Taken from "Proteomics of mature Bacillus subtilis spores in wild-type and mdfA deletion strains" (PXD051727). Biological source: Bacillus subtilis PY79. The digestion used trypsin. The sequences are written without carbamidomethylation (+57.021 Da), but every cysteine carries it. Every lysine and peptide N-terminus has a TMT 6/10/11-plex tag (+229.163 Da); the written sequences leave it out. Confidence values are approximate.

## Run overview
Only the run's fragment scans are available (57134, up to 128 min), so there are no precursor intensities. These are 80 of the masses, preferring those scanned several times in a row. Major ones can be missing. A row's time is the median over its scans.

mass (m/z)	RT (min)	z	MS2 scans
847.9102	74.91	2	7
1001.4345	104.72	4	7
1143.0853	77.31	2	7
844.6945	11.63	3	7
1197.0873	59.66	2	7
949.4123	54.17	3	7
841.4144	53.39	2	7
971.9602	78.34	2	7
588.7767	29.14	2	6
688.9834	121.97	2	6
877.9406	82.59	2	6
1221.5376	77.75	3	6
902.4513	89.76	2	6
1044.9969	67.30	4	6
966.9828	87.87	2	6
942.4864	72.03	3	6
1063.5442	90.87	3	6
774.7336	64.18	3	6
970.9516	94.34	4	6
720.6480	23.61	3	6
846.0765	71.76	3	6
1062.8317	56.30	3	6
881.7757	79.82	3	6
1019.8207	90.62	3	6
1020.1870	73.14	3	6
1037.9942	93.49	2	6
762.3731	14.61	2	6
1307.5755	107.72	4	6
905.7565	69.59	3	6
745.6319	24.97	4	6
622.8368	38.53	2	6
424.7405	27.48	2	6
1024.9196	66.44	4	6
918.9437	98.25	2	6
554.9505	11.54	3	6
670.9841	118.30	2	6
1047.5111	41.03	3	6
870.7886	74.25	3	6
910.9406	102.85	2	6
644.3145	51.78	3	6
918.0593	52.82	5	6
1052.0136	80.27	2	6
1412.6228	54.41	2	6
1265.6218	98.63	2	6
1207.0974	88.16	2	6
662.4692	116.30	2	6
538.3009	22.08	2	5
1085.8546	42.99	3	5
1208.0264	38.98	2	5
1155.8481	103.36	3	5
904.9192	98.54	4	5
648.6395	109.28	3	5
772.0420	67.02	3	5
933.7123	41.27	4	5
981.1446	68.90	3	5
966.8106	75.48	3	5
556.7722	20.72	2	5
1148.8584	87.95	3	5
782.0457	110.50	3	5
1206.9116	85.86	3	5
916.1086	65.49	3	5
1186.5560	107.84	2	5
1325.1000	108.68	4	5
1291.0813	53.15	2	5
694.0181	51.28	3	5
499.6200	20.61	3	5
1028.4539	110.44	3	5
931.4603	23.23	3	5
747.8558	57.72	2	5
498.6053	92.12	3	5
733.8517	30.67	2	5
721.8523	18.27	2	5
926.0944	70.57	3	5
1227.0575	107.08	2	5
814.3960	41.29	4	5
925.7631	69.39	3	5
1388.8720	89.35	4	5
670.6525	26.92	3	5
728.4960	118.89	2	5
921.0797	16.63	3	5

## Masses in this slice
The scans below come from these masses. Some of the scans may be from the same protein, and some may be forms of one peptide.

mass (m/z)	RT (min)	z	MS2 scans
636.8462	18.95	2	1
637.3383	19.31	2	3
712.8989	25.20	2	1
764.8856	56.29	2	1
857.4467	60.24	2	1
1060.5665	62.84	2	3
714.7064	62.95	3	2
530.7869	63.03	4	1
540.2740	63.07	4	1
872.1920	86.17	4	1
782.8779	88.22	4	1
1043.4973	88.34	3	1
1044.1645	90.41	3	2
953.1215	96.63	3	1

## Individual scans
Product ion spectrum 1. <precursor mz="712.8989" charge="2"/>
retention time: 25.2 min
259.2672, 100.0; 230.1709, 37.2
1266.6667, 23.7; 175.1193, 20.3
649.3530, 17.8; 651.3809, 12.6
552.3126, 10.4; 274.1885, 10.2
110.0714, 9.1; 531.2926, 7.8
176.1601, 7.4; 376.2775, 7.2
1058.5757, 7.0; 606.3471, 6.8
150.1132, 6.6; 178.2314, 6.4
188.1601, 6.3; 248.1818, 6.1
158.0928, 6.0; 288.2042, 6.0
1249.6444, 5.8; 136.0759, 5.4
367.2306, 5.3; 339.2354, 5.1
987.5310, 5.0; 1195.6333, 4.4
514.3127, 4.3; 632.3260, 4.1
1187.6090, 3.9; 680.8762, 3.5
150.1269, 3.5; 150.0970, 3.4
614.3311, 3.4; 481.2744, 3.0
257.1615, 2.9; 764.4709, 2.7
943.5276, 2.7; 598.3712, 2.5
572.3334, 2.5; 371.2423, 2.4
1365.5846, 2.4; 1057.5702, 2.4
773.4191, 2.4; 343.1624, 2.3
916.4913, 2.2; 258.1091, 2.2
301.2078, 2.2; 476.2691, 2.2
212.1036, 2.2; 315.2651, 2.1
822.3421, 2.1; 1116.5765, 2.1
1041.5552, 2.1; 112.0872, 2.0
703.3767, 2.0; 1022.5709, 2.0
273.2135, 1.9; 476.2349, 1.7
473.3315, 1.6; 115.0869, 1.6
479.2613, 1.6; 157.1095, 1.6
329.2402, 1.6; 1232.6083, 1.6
Ions assigned: immonium H = 110.0714, immonium R-NH3 = 112.0872, y1-H2O = 157.1095, y1-NH3 = 158.0928, y1 = 175.1193, tag ion = 230.1709, y2-NH3 = 257.1615, int EGA = 258.1091, y2 = 274.1885, a1 = 339.2354, b1 = 367.2306, b2 = 481.2744, y5 = 531.2926, b3 = 552.3126, b4 = 651.3809, b5 = 764.4709, y7 = 773.4191, y9 = 943.5276, y10 = 1057.5702, y10 13C = 1058.5757
Possible sequences:
- HNAVIEGAEVR via the M+1 peak | 99%
Source protein: Histidinol-phosphate aminotransferase (hisC, P17731)

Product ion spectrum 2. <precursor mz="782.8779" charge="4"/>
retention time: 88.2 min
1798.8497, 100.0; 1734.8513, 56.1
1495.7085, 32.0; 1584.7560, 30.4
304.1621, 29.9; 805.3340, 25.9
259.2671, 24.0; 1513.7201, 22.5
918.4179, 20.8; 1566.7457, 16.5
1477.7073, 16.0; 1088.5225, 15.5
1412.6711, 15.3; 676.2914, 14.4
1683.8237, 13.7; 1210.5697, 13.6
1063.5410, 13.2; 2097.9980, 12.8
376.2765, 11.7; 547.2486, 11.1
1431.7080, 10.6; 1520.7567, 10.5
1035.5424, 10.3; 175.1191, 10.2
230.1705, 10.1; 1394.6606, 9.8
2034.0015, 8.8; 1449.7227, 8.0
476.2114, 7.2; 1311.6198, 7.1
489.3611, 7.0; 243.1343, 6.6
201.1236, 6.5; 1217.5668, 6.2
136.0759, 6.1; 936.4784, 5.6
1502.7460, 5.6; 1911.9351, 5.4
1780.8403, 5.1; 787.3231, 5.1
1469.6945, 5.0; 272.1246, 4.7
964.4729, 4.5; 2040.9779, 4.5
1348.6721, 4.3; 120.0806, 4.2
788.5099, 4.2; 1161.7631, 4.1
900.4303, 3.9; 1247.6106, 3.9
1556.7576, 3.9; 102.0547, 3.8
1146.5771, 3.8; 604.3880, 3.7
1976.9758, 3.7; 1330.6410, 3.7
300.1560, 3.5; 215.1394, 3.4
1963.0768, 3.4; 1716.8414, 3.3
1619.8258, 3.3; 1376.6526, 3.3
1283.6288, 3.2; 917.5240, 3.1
Ions assigned: immonium E = 102.0547, immonium Y = 136.0759, y1 = 175.1191, int IE-CO = 215.1394, tag ion = 230.1705, int IE = 243.1343, int IEG = 300.1560, y2 = 304.1621, y4 = 476.2114, y5 = 547.2486, y6 = 676.2914, y7-H2O = 787.3231, y7 = 805.3340, y17-H2O^2+ = 900.4303, y8 = 918.4179, a6 = 936.4784, b6 = 964.4729, a7 = 1035.5424, b7 = 1063.5410, y10 = 1088.5225, b8-CH4SO = 1146.5771, b8 = 1210.5697, y11 = 1217.5668, a9 = 1283.6288, b9 = 1311.6198, y12 = 1330.6410, b10-CH4SO = 1348.6721, b10-H2O = 1394.6606, b10 = 1412.6711, b11-CH4SO = 1449.7227, b25^2+ = 1477.7073, b11-H2O = 1495.7085, b11 = 1513.7201, b12-CH4SO = 1520.7567, a12 = 1556.7576, b12-H2O = 1566.7457, b12 = 1584.7560, b13-CH4SO = 1619.8258, b13 = 1683.8237, y16 = 1716.8414, b14-CH4SO = 1734.8513, b14-H2O = 1780.8403, b14 = 1798.8497, b15 = 1911.9351, b16-CH4SO = 1976.9758, b17-CH4SO = 2034.0015, b16 = 2040.9779, b17 = 2097.9980
Possible sequences:
- DREGNYVM[+15.9949]TTTAVDIEGLLEEAGDER | 99%
Source protein: Catechol-2,3-dioxygenase (catE, P54721)

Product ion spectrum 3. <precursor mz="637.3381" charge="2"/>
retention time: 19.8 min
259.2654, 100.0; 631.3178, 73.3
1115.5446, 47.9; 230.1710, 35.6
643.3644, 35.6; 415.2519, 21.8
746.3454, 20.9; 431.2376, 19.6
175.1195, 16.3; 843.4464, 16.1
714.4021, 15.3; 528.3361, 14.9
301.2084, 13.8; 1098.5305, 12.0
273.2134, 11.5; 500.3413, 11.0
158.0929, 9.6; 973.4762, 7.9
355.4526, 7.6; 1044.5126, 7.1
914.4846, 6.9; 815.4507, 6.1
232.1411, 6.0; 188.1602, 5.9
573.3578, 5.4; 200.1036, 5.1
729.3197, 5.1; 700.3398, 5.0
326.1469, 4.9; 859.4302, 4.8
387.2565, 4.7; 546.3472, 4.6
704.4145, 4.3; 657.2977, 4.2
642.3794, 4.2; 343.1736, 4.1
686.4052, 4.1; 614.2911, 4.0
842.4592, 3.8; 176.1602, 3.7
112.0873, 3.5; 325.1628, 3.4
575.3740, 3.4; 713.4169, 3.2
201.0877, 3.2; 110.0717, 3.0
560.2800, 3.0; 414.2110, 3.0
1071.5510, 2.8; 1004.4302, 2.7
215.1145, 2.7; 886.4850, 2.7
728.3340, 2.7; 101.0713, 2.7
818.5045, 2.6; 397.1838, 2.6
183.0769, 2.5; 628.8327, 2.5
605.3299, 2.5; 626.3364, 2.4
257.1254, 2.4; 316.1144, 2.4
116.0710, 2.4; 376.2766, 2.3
Ions assigned: immonium Q = 101.0713, immonium R-NH3 = 112.0873, y1-NH3 = 158.0929, y1 = 175.1195, int AE-H2O = 183.0769, int AQ = 200.1036, int AE = 201.0877, y2-NH3 = 215.1145, tag ion = 230.1710, y2 = 232.1411, int AQG = 257.1254, a1 = 273.2134, b1 = 301.2084, int N[+0.9840]AE = 316.1144, y3-NH3 = 343.1736, a2 = 387.2565, y4-NH3 = 414.2110, b2 = 415.2519, y4 = 431.2376, a3 = 500.3413, b3 = 528.3361, y5 = 560.2800, y6-NH3 = 614.2911, b4-NH3 = 626.3364, precursor-NH3^2+ = 628.8327, y6 = 631.3178, b4 = 643.3644, a5 = 686.4052, b5 = 714.4021, y7-H2O = 728.3340, y7-NH3 = 729.3197, y7 = 746.3454, a6 = 815.4507, b6 = 843.4464, y8 = 859.4302, a7 = 886.4850, b7 = 914.4846, y9 = 973.4762
Possible sequences:
- ANLN[+0.9840]AEAQGR | 99%
Source protein: Uncharacterized protein YjqC (yjqC, O34423)

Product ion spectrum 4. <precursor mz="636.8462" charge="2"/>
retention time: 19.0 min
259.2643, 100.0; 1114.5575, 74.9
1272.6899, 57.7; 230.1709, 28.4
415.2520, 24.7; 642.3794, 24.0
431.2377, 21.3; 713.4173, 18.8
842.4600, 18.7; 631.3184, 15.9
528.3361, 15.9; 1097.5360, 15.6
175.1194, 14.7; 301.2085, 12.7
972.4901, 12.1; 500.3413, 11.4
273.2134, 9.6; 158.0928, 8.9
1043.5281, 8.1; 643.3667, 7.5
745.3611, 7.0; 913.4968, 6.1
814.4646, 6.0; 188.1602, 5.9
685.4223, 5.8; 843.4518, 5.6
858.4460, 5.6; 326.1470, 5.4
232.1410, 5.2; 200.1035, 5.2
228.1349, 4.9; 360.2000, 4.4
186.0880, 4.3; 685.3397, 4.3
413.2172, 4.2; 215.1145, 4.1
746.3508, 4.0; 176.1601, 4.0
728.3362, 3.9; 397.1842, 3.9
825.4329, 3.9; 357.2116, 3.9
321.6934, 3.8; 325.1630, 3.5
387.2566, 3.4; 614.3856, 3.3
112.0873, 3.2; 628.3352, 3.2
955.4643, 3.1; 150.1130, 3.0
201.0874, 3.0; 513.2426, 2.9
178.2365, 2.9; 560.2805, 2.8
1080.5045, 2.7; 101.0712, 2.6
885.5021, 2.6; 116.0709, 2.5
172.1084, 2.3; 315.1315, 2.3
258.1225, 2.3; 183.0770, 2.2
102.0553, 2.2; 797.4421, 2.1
Against scan 3, the neutral mass is about 0.98 Da lighter. The peaks in common include scan 3's b1, b2, b3, y1, y2, y4, y5 and y6. Moved by the same mass: scan 3's b4 to 642.3794, b5 to 713.4173, b6 to 842.4600, b7 to 913.4968, y7 to 745.3611.
Ions assigned: immonium Q = 101.0712, immonium E = 102.0553, immonium R-NH3 = 112.0873, y1-NH3 = 158.0928, y1 = 175.1194, y2-NH3 = 215.1145, tag ion = 230.1709, y2 = 232.1410, a1 = 273.2134, b1 = 301.2085, int NAE = 315.1315, y3 = 360.2000, a2 = 387.2566, int NLNA = 413.2172, b2 = 415.2520, y4 = 431.2377, a3 = 500.3413, b3 = 528.3361, y5 = 560.2805, a4 = 614.3856, precursor-NH3^2+ = 628.3352, y6 = 631.3184, b4 = 642.3794, a5 = 685.4223, b5 = 713.4173, y7-NH3 = 728.3362, y7 = 745.3611, a6 = 814.4646, b6-NH3 = 825.4329, b6 = 842.4600, y8 = 858.4460, a7 = 885.5021, b7 = 913.4968, y9-NH3 = 955.4643, y9 = 972.4901, precursor = 1272.6899
Possible sequences:
- ANLNAEAQGR | 99%
Source protein: Uncharacterized protein YjqC (yjqC, O34423)

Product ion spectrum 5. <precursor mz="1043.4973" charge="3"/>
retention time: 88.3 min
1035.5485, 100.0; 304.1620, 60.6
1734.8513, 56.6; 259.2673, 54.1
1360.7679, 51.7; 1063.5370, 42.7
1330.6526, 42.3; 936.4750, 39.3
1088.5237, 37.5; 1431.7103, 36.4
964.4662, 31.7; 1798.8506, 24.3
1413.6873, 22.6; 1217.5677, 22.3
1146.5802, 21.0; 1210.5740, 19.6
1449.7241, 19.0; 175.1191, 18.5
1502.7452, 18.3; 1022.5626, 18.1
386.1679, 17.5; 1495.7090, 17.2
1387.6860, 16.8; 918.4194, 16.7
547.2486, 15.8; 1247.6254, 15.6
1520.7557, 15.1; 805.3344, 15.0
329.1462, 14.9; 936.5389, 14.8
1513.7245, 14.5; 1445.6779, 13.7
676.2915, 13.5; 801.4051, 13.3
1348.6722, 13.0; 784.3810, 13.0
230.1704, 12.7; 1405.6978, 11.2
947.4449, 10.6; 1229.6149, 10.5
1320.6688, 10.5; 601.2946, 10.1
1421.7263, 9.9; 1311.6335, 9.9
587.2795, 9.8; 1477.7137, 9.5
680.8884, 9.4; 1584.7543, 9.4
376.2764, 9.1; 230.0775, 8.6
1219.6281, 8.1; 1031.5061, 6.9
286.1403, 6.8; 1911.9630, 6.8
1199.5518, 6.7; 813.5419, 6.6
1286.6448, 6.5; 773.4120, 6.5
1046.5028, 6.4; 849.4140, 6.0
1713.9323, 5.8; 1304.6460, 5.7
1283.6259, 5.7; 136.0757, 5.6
The same neutral mass as scan 2, in a different charge state and at about the same time. Recurring here: that scan's y2, y5, y6, y7, y8, y10, y11 and y12.
Ions assigned: immonium Y = 136.0757, y1 = 175.1191, tag ion = 230.1704, int AVD = 286.1403, y2 = 304.1620, y5 = 547.2486, y6 = 676.2915, a5 = 773.4120, b5-NH3 = 784.3810, b5 = 801.4051, y7 = 805.3344, y8 = 918.4194, a6 = 936.4750, b6-NH3 = 947.4449, b6 = 964.4662, y9 = 1031.5061, a7 = 1035.5485, b7 = 1063.5370, y10 = 1088.5237, b8-CH4SO = 1146.5802, y11-H2O = 1199.5518, b8 = 1210.5740, y11 = 1217.5677, b9-CH4SO = 1247.6254, a9 = 1283.6259, b9 = 1311.6335, y12 = 1330.6526, b10-CH4SO = 1348.6722, y13 = 1445.6779, b11-CH4SO = 1449.7241, b11-H2O = 1495.7090, b11 = 1513.7245, b12-CH4SO = 1520.7557, b12 = 1584.7543, b14-CH4SO = 1734.8513, b14 = 1798.8506
Possible sequences:
- DREGNYVM[+15.9949]TTTAVDIEGLLEEAGDER | 99%
Source protein: Catechol-2,3-dioxygenase (catE, P54721)

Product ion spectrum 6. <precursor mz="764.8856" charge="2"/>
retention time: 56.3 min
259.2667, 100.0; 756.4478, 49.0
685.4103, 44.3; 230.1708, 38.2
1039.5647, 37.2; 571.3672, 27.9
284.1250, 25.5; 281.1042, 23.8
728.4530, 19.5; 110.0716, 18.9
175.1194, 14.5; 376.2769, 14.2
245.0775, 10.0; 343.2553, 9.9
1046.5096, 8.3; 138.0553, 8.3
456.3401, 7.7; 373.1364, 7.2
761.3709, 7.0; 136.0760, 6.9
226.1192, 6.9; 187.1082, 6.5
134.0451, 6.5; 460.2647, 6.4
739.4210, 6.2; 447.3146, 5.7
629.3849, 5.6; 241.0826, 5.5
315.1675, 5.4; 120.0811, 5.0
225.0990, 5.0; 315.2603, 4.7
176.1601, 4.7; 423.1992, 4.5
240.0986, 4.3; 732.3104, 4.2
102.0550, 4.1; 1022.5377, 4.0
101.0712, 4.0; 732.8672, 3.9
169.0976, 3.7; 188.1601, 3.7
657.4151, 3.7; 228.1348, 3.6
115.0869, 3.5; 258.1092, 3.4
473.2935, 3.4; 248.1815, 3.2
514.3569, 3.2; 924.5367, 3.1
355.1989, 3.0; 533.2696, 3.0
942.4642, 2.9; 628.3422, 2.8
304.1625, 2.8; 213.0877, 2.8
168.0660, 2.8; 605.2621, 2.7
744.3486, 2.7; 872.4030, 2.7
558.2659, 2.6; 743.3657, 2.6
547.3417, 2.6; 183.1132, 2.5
Ions assigned: immonium Q = 101.0712, immonium E = 102.0550, y1 = 134.0451, tag ion = 230.1708, y2-H2O = 245.0775, int PAD = 284.1250, a1 = 315.2603, b1 = 343.2553, y3-H2O = 373.1364, b2 = 456.3401, b3 = 571.3672, a4 = 657.4151, b4 = 685.4103, a5 = 728.4530, b5-NH3 = 739.4210, b5 = 756.4478, b7 = 924.5367, b8-NH3 = 1022.5377, b8 = 1039.5647
Possible sequences:
- LLDNAPADVQED | 99%
Source protein: Uncharacterized protein YjqC (yjqC, O34423)

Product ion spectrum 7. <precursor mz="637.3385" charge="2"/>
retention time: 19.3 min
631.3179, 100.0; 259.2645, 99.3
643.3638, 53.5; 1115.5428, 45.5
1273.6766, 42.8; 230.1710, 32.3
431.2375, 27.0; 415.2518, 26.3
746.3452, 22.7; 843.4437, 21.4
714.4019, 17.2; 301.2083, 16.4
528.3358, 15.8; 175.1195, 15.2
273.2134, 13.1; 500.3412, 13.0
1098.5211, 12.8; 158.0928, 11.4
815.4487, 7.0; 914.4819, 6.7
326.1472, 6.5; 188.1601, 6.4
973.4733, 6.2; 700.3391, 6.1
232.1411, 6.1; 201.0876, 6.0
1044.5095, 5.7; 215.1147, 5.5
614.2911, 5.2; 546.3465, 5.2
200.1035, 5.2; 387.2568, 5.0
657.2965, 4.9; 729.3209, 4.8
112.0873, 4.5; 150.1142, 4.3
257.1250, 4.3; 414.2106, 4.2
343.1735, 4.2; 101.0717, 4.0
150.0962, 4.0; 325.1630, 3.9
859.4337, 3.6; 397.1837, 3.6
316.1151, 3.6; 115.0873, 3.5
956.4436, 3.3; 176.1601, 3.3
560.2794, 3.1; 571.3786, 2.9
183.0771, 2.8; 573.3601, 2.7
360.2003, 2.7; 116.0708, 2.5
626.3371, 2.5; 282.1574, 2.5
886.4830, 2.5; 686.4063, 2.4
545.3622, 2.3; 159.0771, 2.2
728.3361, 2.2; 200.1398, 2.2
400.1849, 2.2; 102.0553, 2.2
Same precursor as scan 3. Recurring here: scan 3's y1, y2, y4, y5, y6, y7, y8 and y9.
Ions assigned: immonium Q = 101.0717, immonium E = 102.0553, immonium R-NH3 = 112.0873, y1-NH3 = 158.0928, y1 = 175.1195, int AE-H2O = 183.0771, int AQ = 200.1035, int AE = 201.0876, y2-NH3 = 215.1147, tag ion = 230.1710, y2 = 232.1411, int AQG = 257.1250, a1 = 273.2134, b1 = 301.2083, int N[+0.9840]AE = 316.1151, y3-NH3 = 343.1735, y3 = 360.2003, a2 = 387.2568, int AEAQ = 400.1849, y4-NH3 = 414.2106, b2 = 415.2518, y4 = 431.2375, a3 = 500.3412, b3 = 528.3358, y5 = 560.2794, y6-NH3 = 614.2911, b4-NH3 = 626.3371, y6 = 631.3179, b4 = 643.3638, a5 = 686.4063, b5 = 714.4019, y7-H2O = 728.3361, y7-NH3 = 729.3209, y7 = 746.3452, a6 = 815.4487, b6 = 843.4437, y8 = 859.4337, a7 = 886.4830, b7 = 914.4819, y9-NH3 = 956.4436, y9 = 973.4733, precursor = 1273.6766
Possible sequences:
- ANLN[+0.9840]AEAQGR | 99%
Source protein: Uncharacterized protein YjqC (yjqC, O34423)

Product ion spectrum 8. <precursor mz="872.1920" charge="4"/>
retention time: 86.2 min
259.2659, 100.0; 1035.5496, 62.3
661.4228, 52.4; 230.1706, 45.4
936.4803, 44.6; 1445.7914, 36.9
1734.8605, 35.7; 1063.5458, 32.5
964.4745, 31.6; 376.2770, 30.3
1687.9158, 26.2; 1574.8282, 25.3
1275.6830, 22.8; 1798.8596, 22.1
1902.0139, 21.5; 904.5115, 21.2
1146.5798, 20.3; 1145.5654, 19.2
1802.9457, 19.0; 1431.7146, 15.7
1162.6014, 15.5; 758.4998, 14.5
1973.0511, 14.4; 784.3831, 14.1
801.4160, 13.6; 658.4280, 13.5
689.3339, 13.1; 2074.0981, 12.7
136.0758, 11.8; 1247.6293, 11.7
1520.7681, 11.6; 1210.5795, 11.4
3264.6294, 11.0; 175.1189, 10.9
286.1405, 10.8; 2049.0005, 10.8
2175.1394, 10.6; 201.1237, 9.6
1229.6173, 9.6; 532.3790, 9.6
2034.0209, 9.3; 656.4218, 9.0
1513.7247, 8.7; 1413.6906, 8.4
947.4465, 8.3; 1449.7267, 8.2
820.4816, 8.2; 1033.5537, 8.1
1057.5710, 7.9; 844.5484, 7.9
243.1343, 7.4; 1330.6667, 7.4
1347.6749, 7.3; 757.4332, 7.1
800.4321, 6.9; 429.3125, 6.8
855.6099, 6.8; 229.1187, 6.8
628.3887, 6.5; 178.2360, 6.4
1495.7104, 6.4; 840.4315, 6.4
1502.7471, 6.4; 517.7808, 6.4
Compared with scan 2, the neutral mass is about 357.26 Da heavier. Shared peaks include that scan's b6, b7, b8, b11 and b14. Moved by the same mass: that scan's y1 to 532.3790 (y2 here), y2 to 661.4228 (y3 here), y5 to 904.5115 (y6 here), y6 to 1033.5537 (y7 here), y7 to 1162.6014 (y8 here).
Ions assigned: immonium Y = 136.0758, int DI-CO = 201.1237, int DI = 229.1187, tag ion = 230.1706, int IE = 243.1343, int AVD = 286.1405, y1 = 376.2770, y2 = 532.3790, y3 = 661.4228, b5-NH3 = 784.3831, b5 = 801.4160, y6 = 904.5115, a6 = 936.4803, b6-NH3 = 947.4465, b6 = 964.4745, y7 = 1033.5537, a7 = 1035.5496, b7 = 1063.5458, y8-NH3 = 1145.5654, b8-CH4SO = 1146.5798, y8 = 1162.6014, b8 = 1210.5795, b9-CH4SO = 1247.6293, y9 = 1275.6830, y11 = 1445.7914, b11-CH4SO = 1449.7267, b11-H2O = 1495.7104, b11 = 1513.7247, b12-CH4SO = 1520.7681, y12 = 1574.8282, y13 = 1687.9158, b14-CH4SO = 1734.8605, b14 = 1798.8596, y14 = 1802.9457, y15 = 1902.0139, y16 = 1973.0511, b17-CH4SO = 2034.0209, y17 = 2074.0981, y18 = 2175.1394
Possible sequences:
- DREGNYVM[+15.9949]TTTAVDIEGLLEEAGDERK | 99%
Source protein: Catechol-2,3-dioxygenase (catE, P54721)

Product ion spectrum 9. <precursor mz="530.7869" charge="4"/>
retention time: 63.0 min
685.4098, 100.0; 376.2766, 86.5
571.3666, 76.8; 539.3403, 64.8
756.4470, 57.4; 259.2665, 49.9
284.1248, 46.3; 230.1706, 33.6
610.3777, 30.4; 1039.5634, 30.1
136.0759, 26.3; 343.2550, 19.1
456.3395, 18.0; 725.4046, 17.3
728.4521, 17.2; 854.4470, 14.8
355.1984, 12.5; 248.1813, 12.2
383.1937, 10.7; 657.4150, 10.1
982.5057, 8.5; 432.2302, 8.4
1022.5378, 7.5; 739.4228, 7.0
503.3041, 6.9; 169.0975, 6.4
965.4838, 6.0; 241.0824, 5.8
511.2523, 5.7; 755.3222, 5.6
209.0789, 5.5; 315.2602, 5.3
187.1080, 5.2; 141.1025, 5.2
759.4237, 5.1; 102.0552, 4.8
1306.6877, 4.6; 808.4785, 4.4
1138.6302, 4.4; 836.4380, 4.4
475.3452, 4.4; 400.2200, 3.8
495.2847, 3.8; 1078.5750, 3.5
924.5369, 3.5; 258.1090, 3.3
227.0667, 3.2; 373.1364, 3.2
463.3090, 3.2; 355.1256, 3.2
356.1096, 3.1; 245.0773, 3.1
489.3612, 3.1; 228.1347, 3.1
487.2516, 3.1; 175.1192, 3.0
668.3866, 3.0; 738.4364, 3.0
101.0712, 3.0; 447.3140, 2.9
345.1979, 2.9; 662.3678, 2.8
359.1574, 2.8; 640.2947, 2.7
Compared with scan 6, this peptide measures about 591.36 Da heavier. The peaks in common include that scan's b1, b2, b3, b4, b5, b7 and b8. Moved by the same mass: scan 6's y1 to 725.4046 (y4 here).
Ions assigned: immonium Q = 101.0712, immonium E = 102.0552, immonium Y = 136.0759, int AP-CO = 141.1025, int AP = 169.0975, int ED-H2O = 227.0667, int VQ = 228.1347, tag ion = 230.1706, int ED = 245.0773, int QE = 258.1090, int PAD = 284.1248, a1 = 315.2602, b1 = 343.2550, int QED-H2O = 355.1256, int QED = 373.1364, y1 = 376.2766, int PADV = 383.1937, b2 = 456.3395, int PADVQ = 511.2523, y2 = 539.3403, b3 = 571.3666, y3 = 610.3777, int PADVQE = 640.2947, a4 = 657.4150, b4-NH3 = 668.3866, b4 = 685.4098, y4 = 725.4046, a5 = 728.4521, b5-H2O = 738.4364, b5-NH3 = 739.4228, b5 = 756.4470, y5-H2O = 836.4380, y5 = 854.4470, b7 = 924.5369, y6-NH3 = 965.4838, y6 = 982.5057, b8-NH3 = 1022.5378, b8 = 1039.5634, b9 = 1138.6302
Possible sequences:
- LLDNAPADVQEDAYK | 99%
Source protein: Uncharacterized protein YjqC (yjqC, O34423)

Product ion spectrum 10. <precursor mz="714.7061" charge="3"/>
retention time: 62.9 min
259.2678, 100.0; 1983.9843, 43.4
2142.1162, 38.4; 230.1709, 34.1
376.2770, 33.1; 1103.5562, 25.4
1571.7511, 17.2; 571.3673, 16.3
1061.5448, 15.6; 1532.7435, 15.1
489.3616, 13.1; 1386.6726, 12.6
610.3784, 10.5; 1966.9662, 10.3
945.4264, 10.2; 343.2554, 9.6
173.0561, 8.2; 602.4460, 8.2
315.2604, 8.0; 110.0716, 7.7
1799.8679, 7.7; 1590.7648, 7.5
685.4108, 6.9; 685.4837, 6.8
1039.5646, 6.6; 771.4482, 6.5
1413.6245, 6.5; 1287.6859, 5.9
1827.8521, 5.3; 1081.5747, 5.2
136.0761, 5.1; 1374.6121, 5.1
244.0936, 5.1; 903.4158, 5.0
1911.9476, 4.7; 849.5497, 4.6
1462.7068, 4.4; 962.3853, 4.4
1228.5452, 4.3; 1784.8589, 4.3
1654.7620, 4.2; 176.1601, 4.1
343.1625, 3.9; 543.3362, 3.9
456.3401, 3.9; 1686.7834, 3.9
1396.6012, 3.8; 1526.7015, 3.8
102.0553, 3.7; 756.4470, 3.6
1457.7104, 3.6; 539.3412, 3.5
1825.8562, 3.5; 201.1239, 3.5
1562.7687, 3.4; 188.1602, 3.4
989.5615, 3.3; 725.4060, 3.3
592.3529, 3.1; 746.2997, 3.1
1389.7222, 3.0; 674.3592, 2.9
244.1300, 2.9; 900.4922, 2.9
Relative to scan 9, the neutral mass is about 21.98 Da heavier. The peaks in common include that scan's b2, b3, b4, b5, y1, y2, y3 and y4. Moved by the same mass: scan 9's b8 to 1061.5448.
Ions assigned: immonium E = 102.0553, immonium Y = 136.0761, tag ion = 230.1709, a1 = 315.2604, int LDN = 343.1625, b1 = 343.2554, y1 = 376.2770, b2 = 456.3401, y2 = 539.3412, b3 = 571.3673, y3 = 610.3784, b4 = 685.4108, y4 = 725.4060, b5 = 756.4470, b8 = 1061.5448, y7 = 1081.5747, y10 = 1386.6726, y11 = 1457.7104, b12 = 1532.7435, y12 = 1571.7511, y13 = 1686.7834, y14 = 1799.8679, precursor = 2142.1162
Possible sequences:
- LLDNAPADVQEDAYK with a sodium ion in place of a proton (+21.982 Da) (unlocalised) | 90%
Source protein: Uncharacterized protein YjqC (yjqC, O34423)

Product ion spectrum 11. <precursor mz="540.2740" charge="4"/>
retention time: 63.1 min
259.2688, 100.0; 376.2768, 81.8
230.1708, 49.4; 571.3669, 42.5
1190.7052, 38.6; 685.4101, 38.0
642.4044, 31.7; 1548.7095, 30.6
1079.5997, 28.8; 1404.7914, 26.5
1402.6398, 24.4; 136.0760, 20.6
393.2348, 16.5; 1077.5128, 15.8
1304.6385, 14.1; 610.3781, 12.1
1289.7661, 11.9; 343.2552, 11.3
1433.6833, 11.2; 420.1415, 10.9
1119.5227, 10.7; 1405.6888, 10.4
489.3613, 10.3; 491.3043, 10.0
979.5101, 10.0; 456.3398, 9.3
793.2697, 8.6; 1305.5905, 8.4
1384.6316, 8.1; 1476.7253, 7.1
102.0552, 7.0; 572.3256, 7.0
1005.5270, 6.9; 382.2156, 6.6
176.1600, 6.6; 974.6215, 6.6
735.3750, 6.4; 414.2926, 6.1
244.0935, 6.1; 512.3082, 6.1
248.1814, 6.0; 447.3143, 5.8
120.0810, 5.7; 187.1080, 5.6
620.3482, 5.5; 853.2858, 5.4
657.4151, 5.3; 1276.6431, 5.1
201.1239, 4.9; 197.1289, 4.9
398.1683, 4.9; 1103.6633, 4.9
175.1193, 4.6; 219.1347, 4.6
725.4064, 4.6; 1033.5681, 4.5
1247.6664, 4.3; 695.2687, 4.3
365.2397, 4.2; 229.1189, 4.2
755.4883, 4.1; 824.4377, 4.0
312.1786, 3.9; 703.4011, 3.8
Relative to scan 9, the neutral mass is about 37.95 Da heavier. Shared peaks include scan 9's b1, b2, b3, b4, y1, y3 and y4. Moved by the same mass: scan 9's b8 to 1077.5128.
Ions assigned: immonium E = 102.0552, immonium Y = 136.0760, tag ion = 230.1708, b1 = 343.2552, y1 = 376.2768, int DNAP = 398.1683, b2 = 456.3398, b3 = 571.3669, y3 = 610.3781, a4 = 657.4151, b4 = 685.4101, y4 = 725.4064, b8 = 1077.5128, a10 = 1276.6431, b10 = 1304.6385, y9 = 1305.5905, y10-H2O = 1384.6316, y10 = 1402.6398, a11 = 1405.6888, b11 = 1433.6833, b12 = 1548.7095
Possible sequences:
- LLDNAPADVQEDAYK + a calcium ion in place of two protons (+37.947 Da) (site open) | 90%
Source protein: Uncharacterized protein YjqC (yjqC, O34423)

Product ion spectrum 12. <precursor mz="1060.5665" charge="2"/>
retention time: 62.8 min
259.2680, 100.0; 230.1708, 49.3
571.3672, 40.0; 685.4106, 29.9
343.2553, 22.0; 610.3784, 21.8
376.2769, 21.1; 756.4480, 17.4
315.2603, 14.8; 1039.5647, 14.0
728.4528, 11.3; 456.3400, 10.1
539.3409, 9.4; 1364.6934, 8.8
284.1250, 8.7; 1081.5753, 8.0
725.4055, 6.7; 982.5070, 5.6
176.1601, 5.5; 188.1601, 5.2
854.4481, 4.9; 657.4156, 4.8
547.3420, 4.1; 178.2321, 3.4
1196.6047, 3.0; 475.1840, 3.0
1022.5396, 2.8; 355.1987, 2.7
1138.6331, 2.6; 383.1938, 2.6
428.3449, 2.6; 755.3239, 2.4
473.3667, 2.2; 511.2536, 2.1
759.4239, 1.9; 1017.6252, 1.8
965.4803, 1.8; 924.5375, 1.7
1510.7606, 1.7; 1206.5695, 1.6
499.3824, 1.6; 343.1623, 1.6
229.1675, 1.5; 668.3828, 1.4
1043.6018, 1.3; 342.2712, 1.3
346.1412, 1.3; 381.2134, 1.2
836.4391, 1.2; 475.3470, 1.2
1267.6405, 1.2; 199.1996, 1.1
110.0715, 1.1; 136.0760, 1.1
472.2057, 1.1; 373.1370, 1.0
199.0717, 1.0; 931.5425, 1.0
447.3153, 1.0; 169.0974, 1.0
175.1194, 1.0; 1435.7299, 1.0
Same neutral mass as scan 9, in a different charge state and at about the same time. Recurring here: scan 9's b8, b9, y1, y2, y3, y4, y5 and y6.
Ions assigned: immonium Y = 136.0760, int AP = 169.0974, tag ion = 230.1708, int PAD = 284.1250, a1 = 315.2603, int LDN = 343.1623, b1 = 343.2553, int QED = 373.1370, y1 = 376.2769, int PADV = 383.1938, a2 = 428.3449, b2 = 456.3400, int DVQE = 472.2057, int PADVQ = 511.2536, y2 = 539.3409, b3 = 571.3672, y3 = 610.3784, a4 = 657.4156, b4-NH3 = 668.3828, b4 = 685.4106, y4 = 725.4055, a5 = 728.4528, b5 = 756.4480, y5-H2O = 836.4391, y5 = 854.4481, b7 = 924.5375, y6-NH3 = 965.4803, y6 = 982.5070, b8-NH3 = 1022.5396, b8 = 1039.5647, y7 = 1081.5753, b9 = 1138.6331, y8 = 1196.6047, y9 = 1267.6405, y10 = 1364.6934, y11 = 1435.7299, b12 = 1510.7606
Possible sequences:
- LLDNAPADVQEDAYK | 99%
Source protein: Uncharacterized protein YjqC (yjqC, O34423)

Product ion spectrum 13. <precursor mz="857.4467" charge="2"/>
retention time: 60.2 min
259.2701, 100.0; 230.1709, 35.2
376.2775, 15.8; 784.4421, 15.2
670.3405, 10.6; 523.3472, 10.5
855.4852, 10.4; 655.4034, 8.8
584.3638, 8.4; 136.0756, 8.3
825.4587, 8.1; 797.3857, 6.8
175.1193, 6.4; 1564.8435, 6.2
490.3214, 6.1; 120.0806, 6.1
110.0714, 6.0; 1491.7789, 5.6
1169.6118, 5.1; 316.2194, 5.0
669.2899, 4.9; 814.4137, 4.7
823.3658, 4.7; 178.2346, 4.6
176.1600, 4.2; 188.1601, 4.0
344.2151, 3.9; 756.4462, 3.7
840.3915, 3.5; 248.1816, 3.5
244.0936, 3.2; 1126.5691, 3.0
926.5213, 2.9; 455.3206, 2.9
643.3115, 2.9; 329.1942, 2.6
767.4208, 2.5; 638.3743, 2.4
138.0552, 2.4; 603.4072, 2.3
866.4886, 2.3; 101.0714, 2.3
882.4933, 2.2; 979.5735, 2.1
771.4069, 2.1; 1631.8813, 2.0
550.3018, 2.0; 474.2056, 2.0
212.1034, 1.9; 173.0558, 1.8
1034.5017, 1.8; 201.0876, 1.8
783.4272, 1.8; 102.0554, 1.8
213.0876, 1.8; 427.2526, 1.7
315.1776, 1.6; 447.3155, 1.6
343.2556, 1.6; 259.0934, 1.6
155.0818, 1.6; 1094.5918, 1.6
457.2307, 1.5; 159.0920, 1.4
Ions assigned: immonium E = 102.0554, immonium F = 120.0806, tag ion = 230.1709, a1 = 316.2194, b1 = 344.2151, y1 = 376.2775, b2-CH4SO = 427.2526, y2 = 523.3472, y3 = 638.3743, y4 = 767.4208, y5 = 866.4886, y6 = 979.5735, y7 = 1094.5918
Possible sequences:
- NM[+15.9949]EDLVEDFK | 75%
- NM[+15.9949]QDLVEDFK via the M+1 peak | 15%
More than one sequence is compatible with the scan.

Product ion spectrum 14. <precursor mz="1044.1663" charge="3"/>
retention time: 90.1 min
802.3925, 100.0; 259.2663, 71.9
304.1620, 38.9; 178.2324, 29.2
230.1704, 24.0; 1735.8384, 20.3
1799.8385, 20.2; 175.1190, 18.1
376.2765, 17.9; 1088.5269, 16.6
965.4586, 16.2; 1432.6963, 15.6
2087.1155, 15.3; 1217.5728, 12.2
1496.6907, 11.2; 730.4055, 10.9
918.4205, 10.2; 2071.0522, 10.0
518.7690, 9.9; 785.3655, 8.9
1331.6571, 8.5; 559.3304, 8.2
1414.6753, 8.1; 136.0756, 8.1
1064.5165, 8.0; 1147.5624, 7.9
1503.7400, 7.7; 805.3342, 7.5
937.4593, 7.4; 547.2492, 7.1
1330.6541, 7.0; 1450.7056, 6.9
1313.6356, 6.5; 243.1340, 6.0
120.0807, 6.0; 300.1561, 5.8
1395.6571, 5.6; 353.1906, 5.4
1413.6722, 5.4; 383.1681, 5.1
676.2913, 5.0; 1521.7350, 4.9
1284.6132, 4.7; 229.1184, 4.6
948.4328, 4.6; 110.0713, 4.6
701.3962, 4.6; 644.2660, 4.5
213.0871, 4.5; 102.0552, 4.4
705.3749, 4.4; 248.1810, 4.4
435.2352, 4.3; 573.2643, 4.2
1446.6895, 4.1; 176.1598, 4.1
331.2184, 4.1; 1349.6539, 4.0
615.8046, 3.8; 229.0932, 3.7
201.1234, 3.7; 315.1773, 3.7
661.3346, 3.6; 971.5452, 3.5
Ions assigned: immonium E = 102.0552, immonium Y = 136.0756, y1 = 175.1190, int DI-CO = 201.1234, int DI = 229.1184, tag ion = 230.1704, int IE = 243.1340, int IEG = 300.1561, y2 = 304.1620, y5 = 547.2492, y6 = 676.2913, b5-NH3 = 785.3655, b5 = 802.3925, y7 = 805.3342, y8 = 918.4205, a6 = 937.4593, b6-NH3 = 948.4328, b6 = 965.4586, b7 = 1064.5165, y10 = 1088.5269, b8-CH4SO = 1147.5624, y11 = 1217.5728, y12-NH3 = 1313.6356, y12 = 1330.6541, y12 13C = 1331.6571, b10-CH4SO = 1349.6539, b10-H2O = 1395.6571, b11-CH4SO = 1450.7056, b11-H2O = 1496.6907, b12-CH4SO = 1521.7350, b14-CH4SO = 1735.8384, b14 = 1799.8385
Possible sequences:
- DREGN[+0.9840]YVM[+15.9949]TTTAVDIEGLLEEAGDER via the M+1 peak | 90%
Source protein: Catechol-2,3-dioxygenase (catE, P54721)

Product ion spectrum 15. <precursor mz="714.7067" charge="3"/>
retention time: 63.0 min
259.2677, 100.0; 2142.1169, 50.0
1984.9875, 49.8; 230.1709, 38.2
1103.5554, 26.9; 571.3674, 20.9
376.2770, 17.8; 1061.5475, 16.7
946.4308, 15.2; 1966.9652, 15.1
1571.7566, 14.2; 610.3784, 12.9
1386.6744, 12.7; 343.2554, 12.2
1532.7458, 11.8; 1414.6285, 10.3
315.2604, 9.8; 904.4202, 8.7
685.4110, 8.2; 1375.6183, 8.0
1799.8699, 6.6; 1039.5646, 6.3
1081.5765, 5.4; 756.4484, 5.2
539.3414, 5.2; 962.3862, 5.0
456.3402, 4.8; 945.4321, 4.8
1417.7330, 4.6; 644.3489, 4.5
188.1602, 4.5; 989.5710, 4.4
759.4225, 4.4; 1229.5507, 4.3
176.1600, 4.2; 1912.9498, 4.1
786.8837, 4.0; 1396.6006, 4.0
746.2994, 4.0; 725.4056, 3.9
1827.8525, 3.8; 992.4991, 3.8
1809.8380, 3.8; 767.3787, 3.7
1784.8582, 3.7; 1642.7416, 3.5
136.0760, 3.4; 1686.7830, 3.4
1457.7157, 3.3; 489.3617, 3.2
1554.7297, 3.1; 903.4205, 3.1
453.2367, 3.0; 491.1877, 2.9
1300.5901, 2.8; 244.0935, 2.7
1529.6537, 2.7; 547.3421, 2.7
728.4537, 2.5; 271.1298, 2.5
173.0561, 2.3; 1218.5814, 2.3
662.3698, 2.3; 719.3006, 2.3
Same precursor as scan 10 and at about the same time. A modification may sit on another residue here, which would move the fragments between the two sites. Shared peaks include that scan's y2, y3, y4, y10, y11, y12, y13 and y14.
Ions assigned: immonium Y = 136.0760, tag ion = 230.1709, a1 = 315.2604, b1 = 343.2554, y1 = 376.2770, b2 = 456.3402, y2 = 539.3414, b3 = 571.3674, y3 = 610.3784, b4 = 685.4110, y4 = 725.4056, a5 = 728.4537, b5 = 756.4484, b8 = 1039.5646, y7 = 1103.5554, y8 = 1218.5814, y10 = 1386.6744, y11 = 1457.7157, b12 = 1532.7458, y12-NH3 = 1554.7297, y12 = 1571.7566, y13 = 1686.7830, y14 = 1799.8699, precursor = 2142.1169
Possible sequences:
- LLDNAPADVQEDAYK + a sodium ion in place of a proton (+21.982 Da) (site open) | 90%
Source protein: Uncharacterized protein YjqC (yjqC, O34423)

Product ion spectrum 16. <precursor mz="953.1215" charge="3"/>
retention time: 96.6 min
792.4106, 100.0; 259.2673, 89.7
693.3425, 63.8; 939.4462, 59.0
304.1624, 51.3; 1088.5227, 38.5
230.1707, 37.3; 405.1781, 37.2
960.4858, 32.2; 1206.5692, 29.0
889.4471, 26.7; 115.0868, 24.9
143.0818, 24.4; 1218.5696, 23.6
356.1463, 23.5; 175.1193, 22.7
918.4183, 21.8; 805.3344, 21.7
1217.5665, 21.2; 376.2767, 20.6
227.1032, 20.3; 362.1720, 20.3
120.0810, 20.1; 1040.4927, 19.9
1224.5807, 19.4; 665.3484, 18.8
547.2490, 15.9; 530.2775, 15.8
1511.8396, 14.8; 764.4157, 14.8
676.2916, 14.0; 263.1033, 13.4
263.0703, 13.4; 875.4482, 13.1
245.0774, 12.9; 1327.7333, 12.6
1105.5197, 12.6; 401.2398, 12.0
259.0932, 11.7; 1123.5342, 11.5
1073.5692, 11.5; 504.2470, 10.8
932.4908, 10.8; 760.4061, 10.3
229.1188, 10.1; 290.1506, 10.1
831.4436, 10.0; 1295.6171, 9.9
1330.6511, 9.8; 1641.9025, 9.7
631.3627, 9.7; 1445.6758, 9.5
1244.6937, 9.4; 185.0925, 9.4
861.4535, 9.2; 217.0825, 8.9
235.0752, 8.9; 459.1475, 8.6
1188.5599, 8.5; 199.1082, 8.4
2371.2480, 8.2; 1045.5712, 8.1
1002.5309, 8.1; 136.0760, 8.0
Compared with scan 5, this peptide measures about 271.13 Da lighter. Recurring here: scan 5's y5, y6, y7, y8, y10, y11, y12 and y13. Shifted by that mass: scan 5's b5 to 530.2775 (b3 here), b6 to 693.3425 (b4 here), b7 to 792.4106 (b5 here), b8 to 939.4462 (b6 here), b9 to 1040.4927 (b7 here).
Ions assigned: immonium Y = 136.0760, y1 = 175.1193, int DE-CO = 217.0825, int DI = 229.1188, tag ion = 230.1707, int DE = 245.0774, int EE = 259.0932, y2 = 304.1624, b3 = 530.2775, y5 = 547.2490, a4 = 665.3484, y6 = 676.2916, b4 = 693.3425, a5 = 764.4157, b5 = 792.4106, y7 = 805.3344, b6-CH4SO = 875.4482, y8 = 918.4183, b6 = 939.4462, b7 = 1040.4927, y10 = 1088.5227, b8-H2O = 1123.5342, y11 = 1217.5665, y11 13C = 1218.5696, b9-H2O = 1224.5807, b10-H2O = 1295.6171, y12 = 1330.6511, y13 = 1445.6758
Possible sequences:
- EGNYVM[+15.9949]TTTAVDIEGLLEEAGDER | 99%
Source protein: Catechol-2,3-dioxygenase (catE, P54721)

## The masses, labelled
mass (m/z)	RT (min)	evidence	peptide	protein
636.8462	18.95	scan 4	ANLNAEAQGR	yjqC
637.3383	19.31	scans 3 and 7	ANLN[+0.9840]AEAQGR	yjqC
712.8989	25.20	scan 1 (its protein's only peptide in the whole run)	HNAVIEGAEVR via the M+1 peak	hisC (rests on one peptide)
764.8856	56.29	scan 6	LLDNAPADVQED	yjqC
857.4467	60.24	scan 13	NM[+15.9949]EDLVEDFK (uncertain)	-
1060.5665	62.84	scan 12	LLDNAPADVQEDAYK	yjqC
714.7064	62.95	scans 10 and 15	LLDNAPADVQEDAYK + a sodium ion in place of a proton (+21.982 Da) (site open)	yjqC
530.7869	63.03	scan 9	LLDNAPADVQEDAYK	yjqC
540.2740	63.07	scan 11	LLDNAPADVQEDAYK, carrying a calcium ion in place of two protons (+37.947 Da) at an undetermined site	yjqC
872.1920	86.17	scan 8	DREGNYVM[+15.9949]TTTAVDIEGLLEEAGDERK	catE
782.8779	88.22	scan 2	DREGNYVM[+15.9949]TTTAVDIEGLLEEAGDER	catE
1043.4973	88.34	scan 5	DREGNYVM[+15.9949]TTTAVDIEGLLEEAGDER	catE
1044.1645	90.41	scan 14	DREGN[+0.9840]YVM[+15.9949]TTTAVDIEGLLEEAGDER via the M+1 peak	catE
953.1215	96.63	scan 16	EGNYVM[+15.9949]TTTAVDIEGLLEEAGDER	catE

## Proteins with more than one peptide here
- Scans 2, 5, 8, 14 and 16: 3 peptides of Catechol-2,3-dioxygenase (catE, P54721). These scans cover residues 135-161 of its 285 residues.
- Scans 3, 4, 6, 7, 9, 10, 11, 12 and 15: 3 peptides of Uncharacterized protein YjqC (yjqC, O34423). These scans cover residues 80-94 and 145-154 of its 278 residues.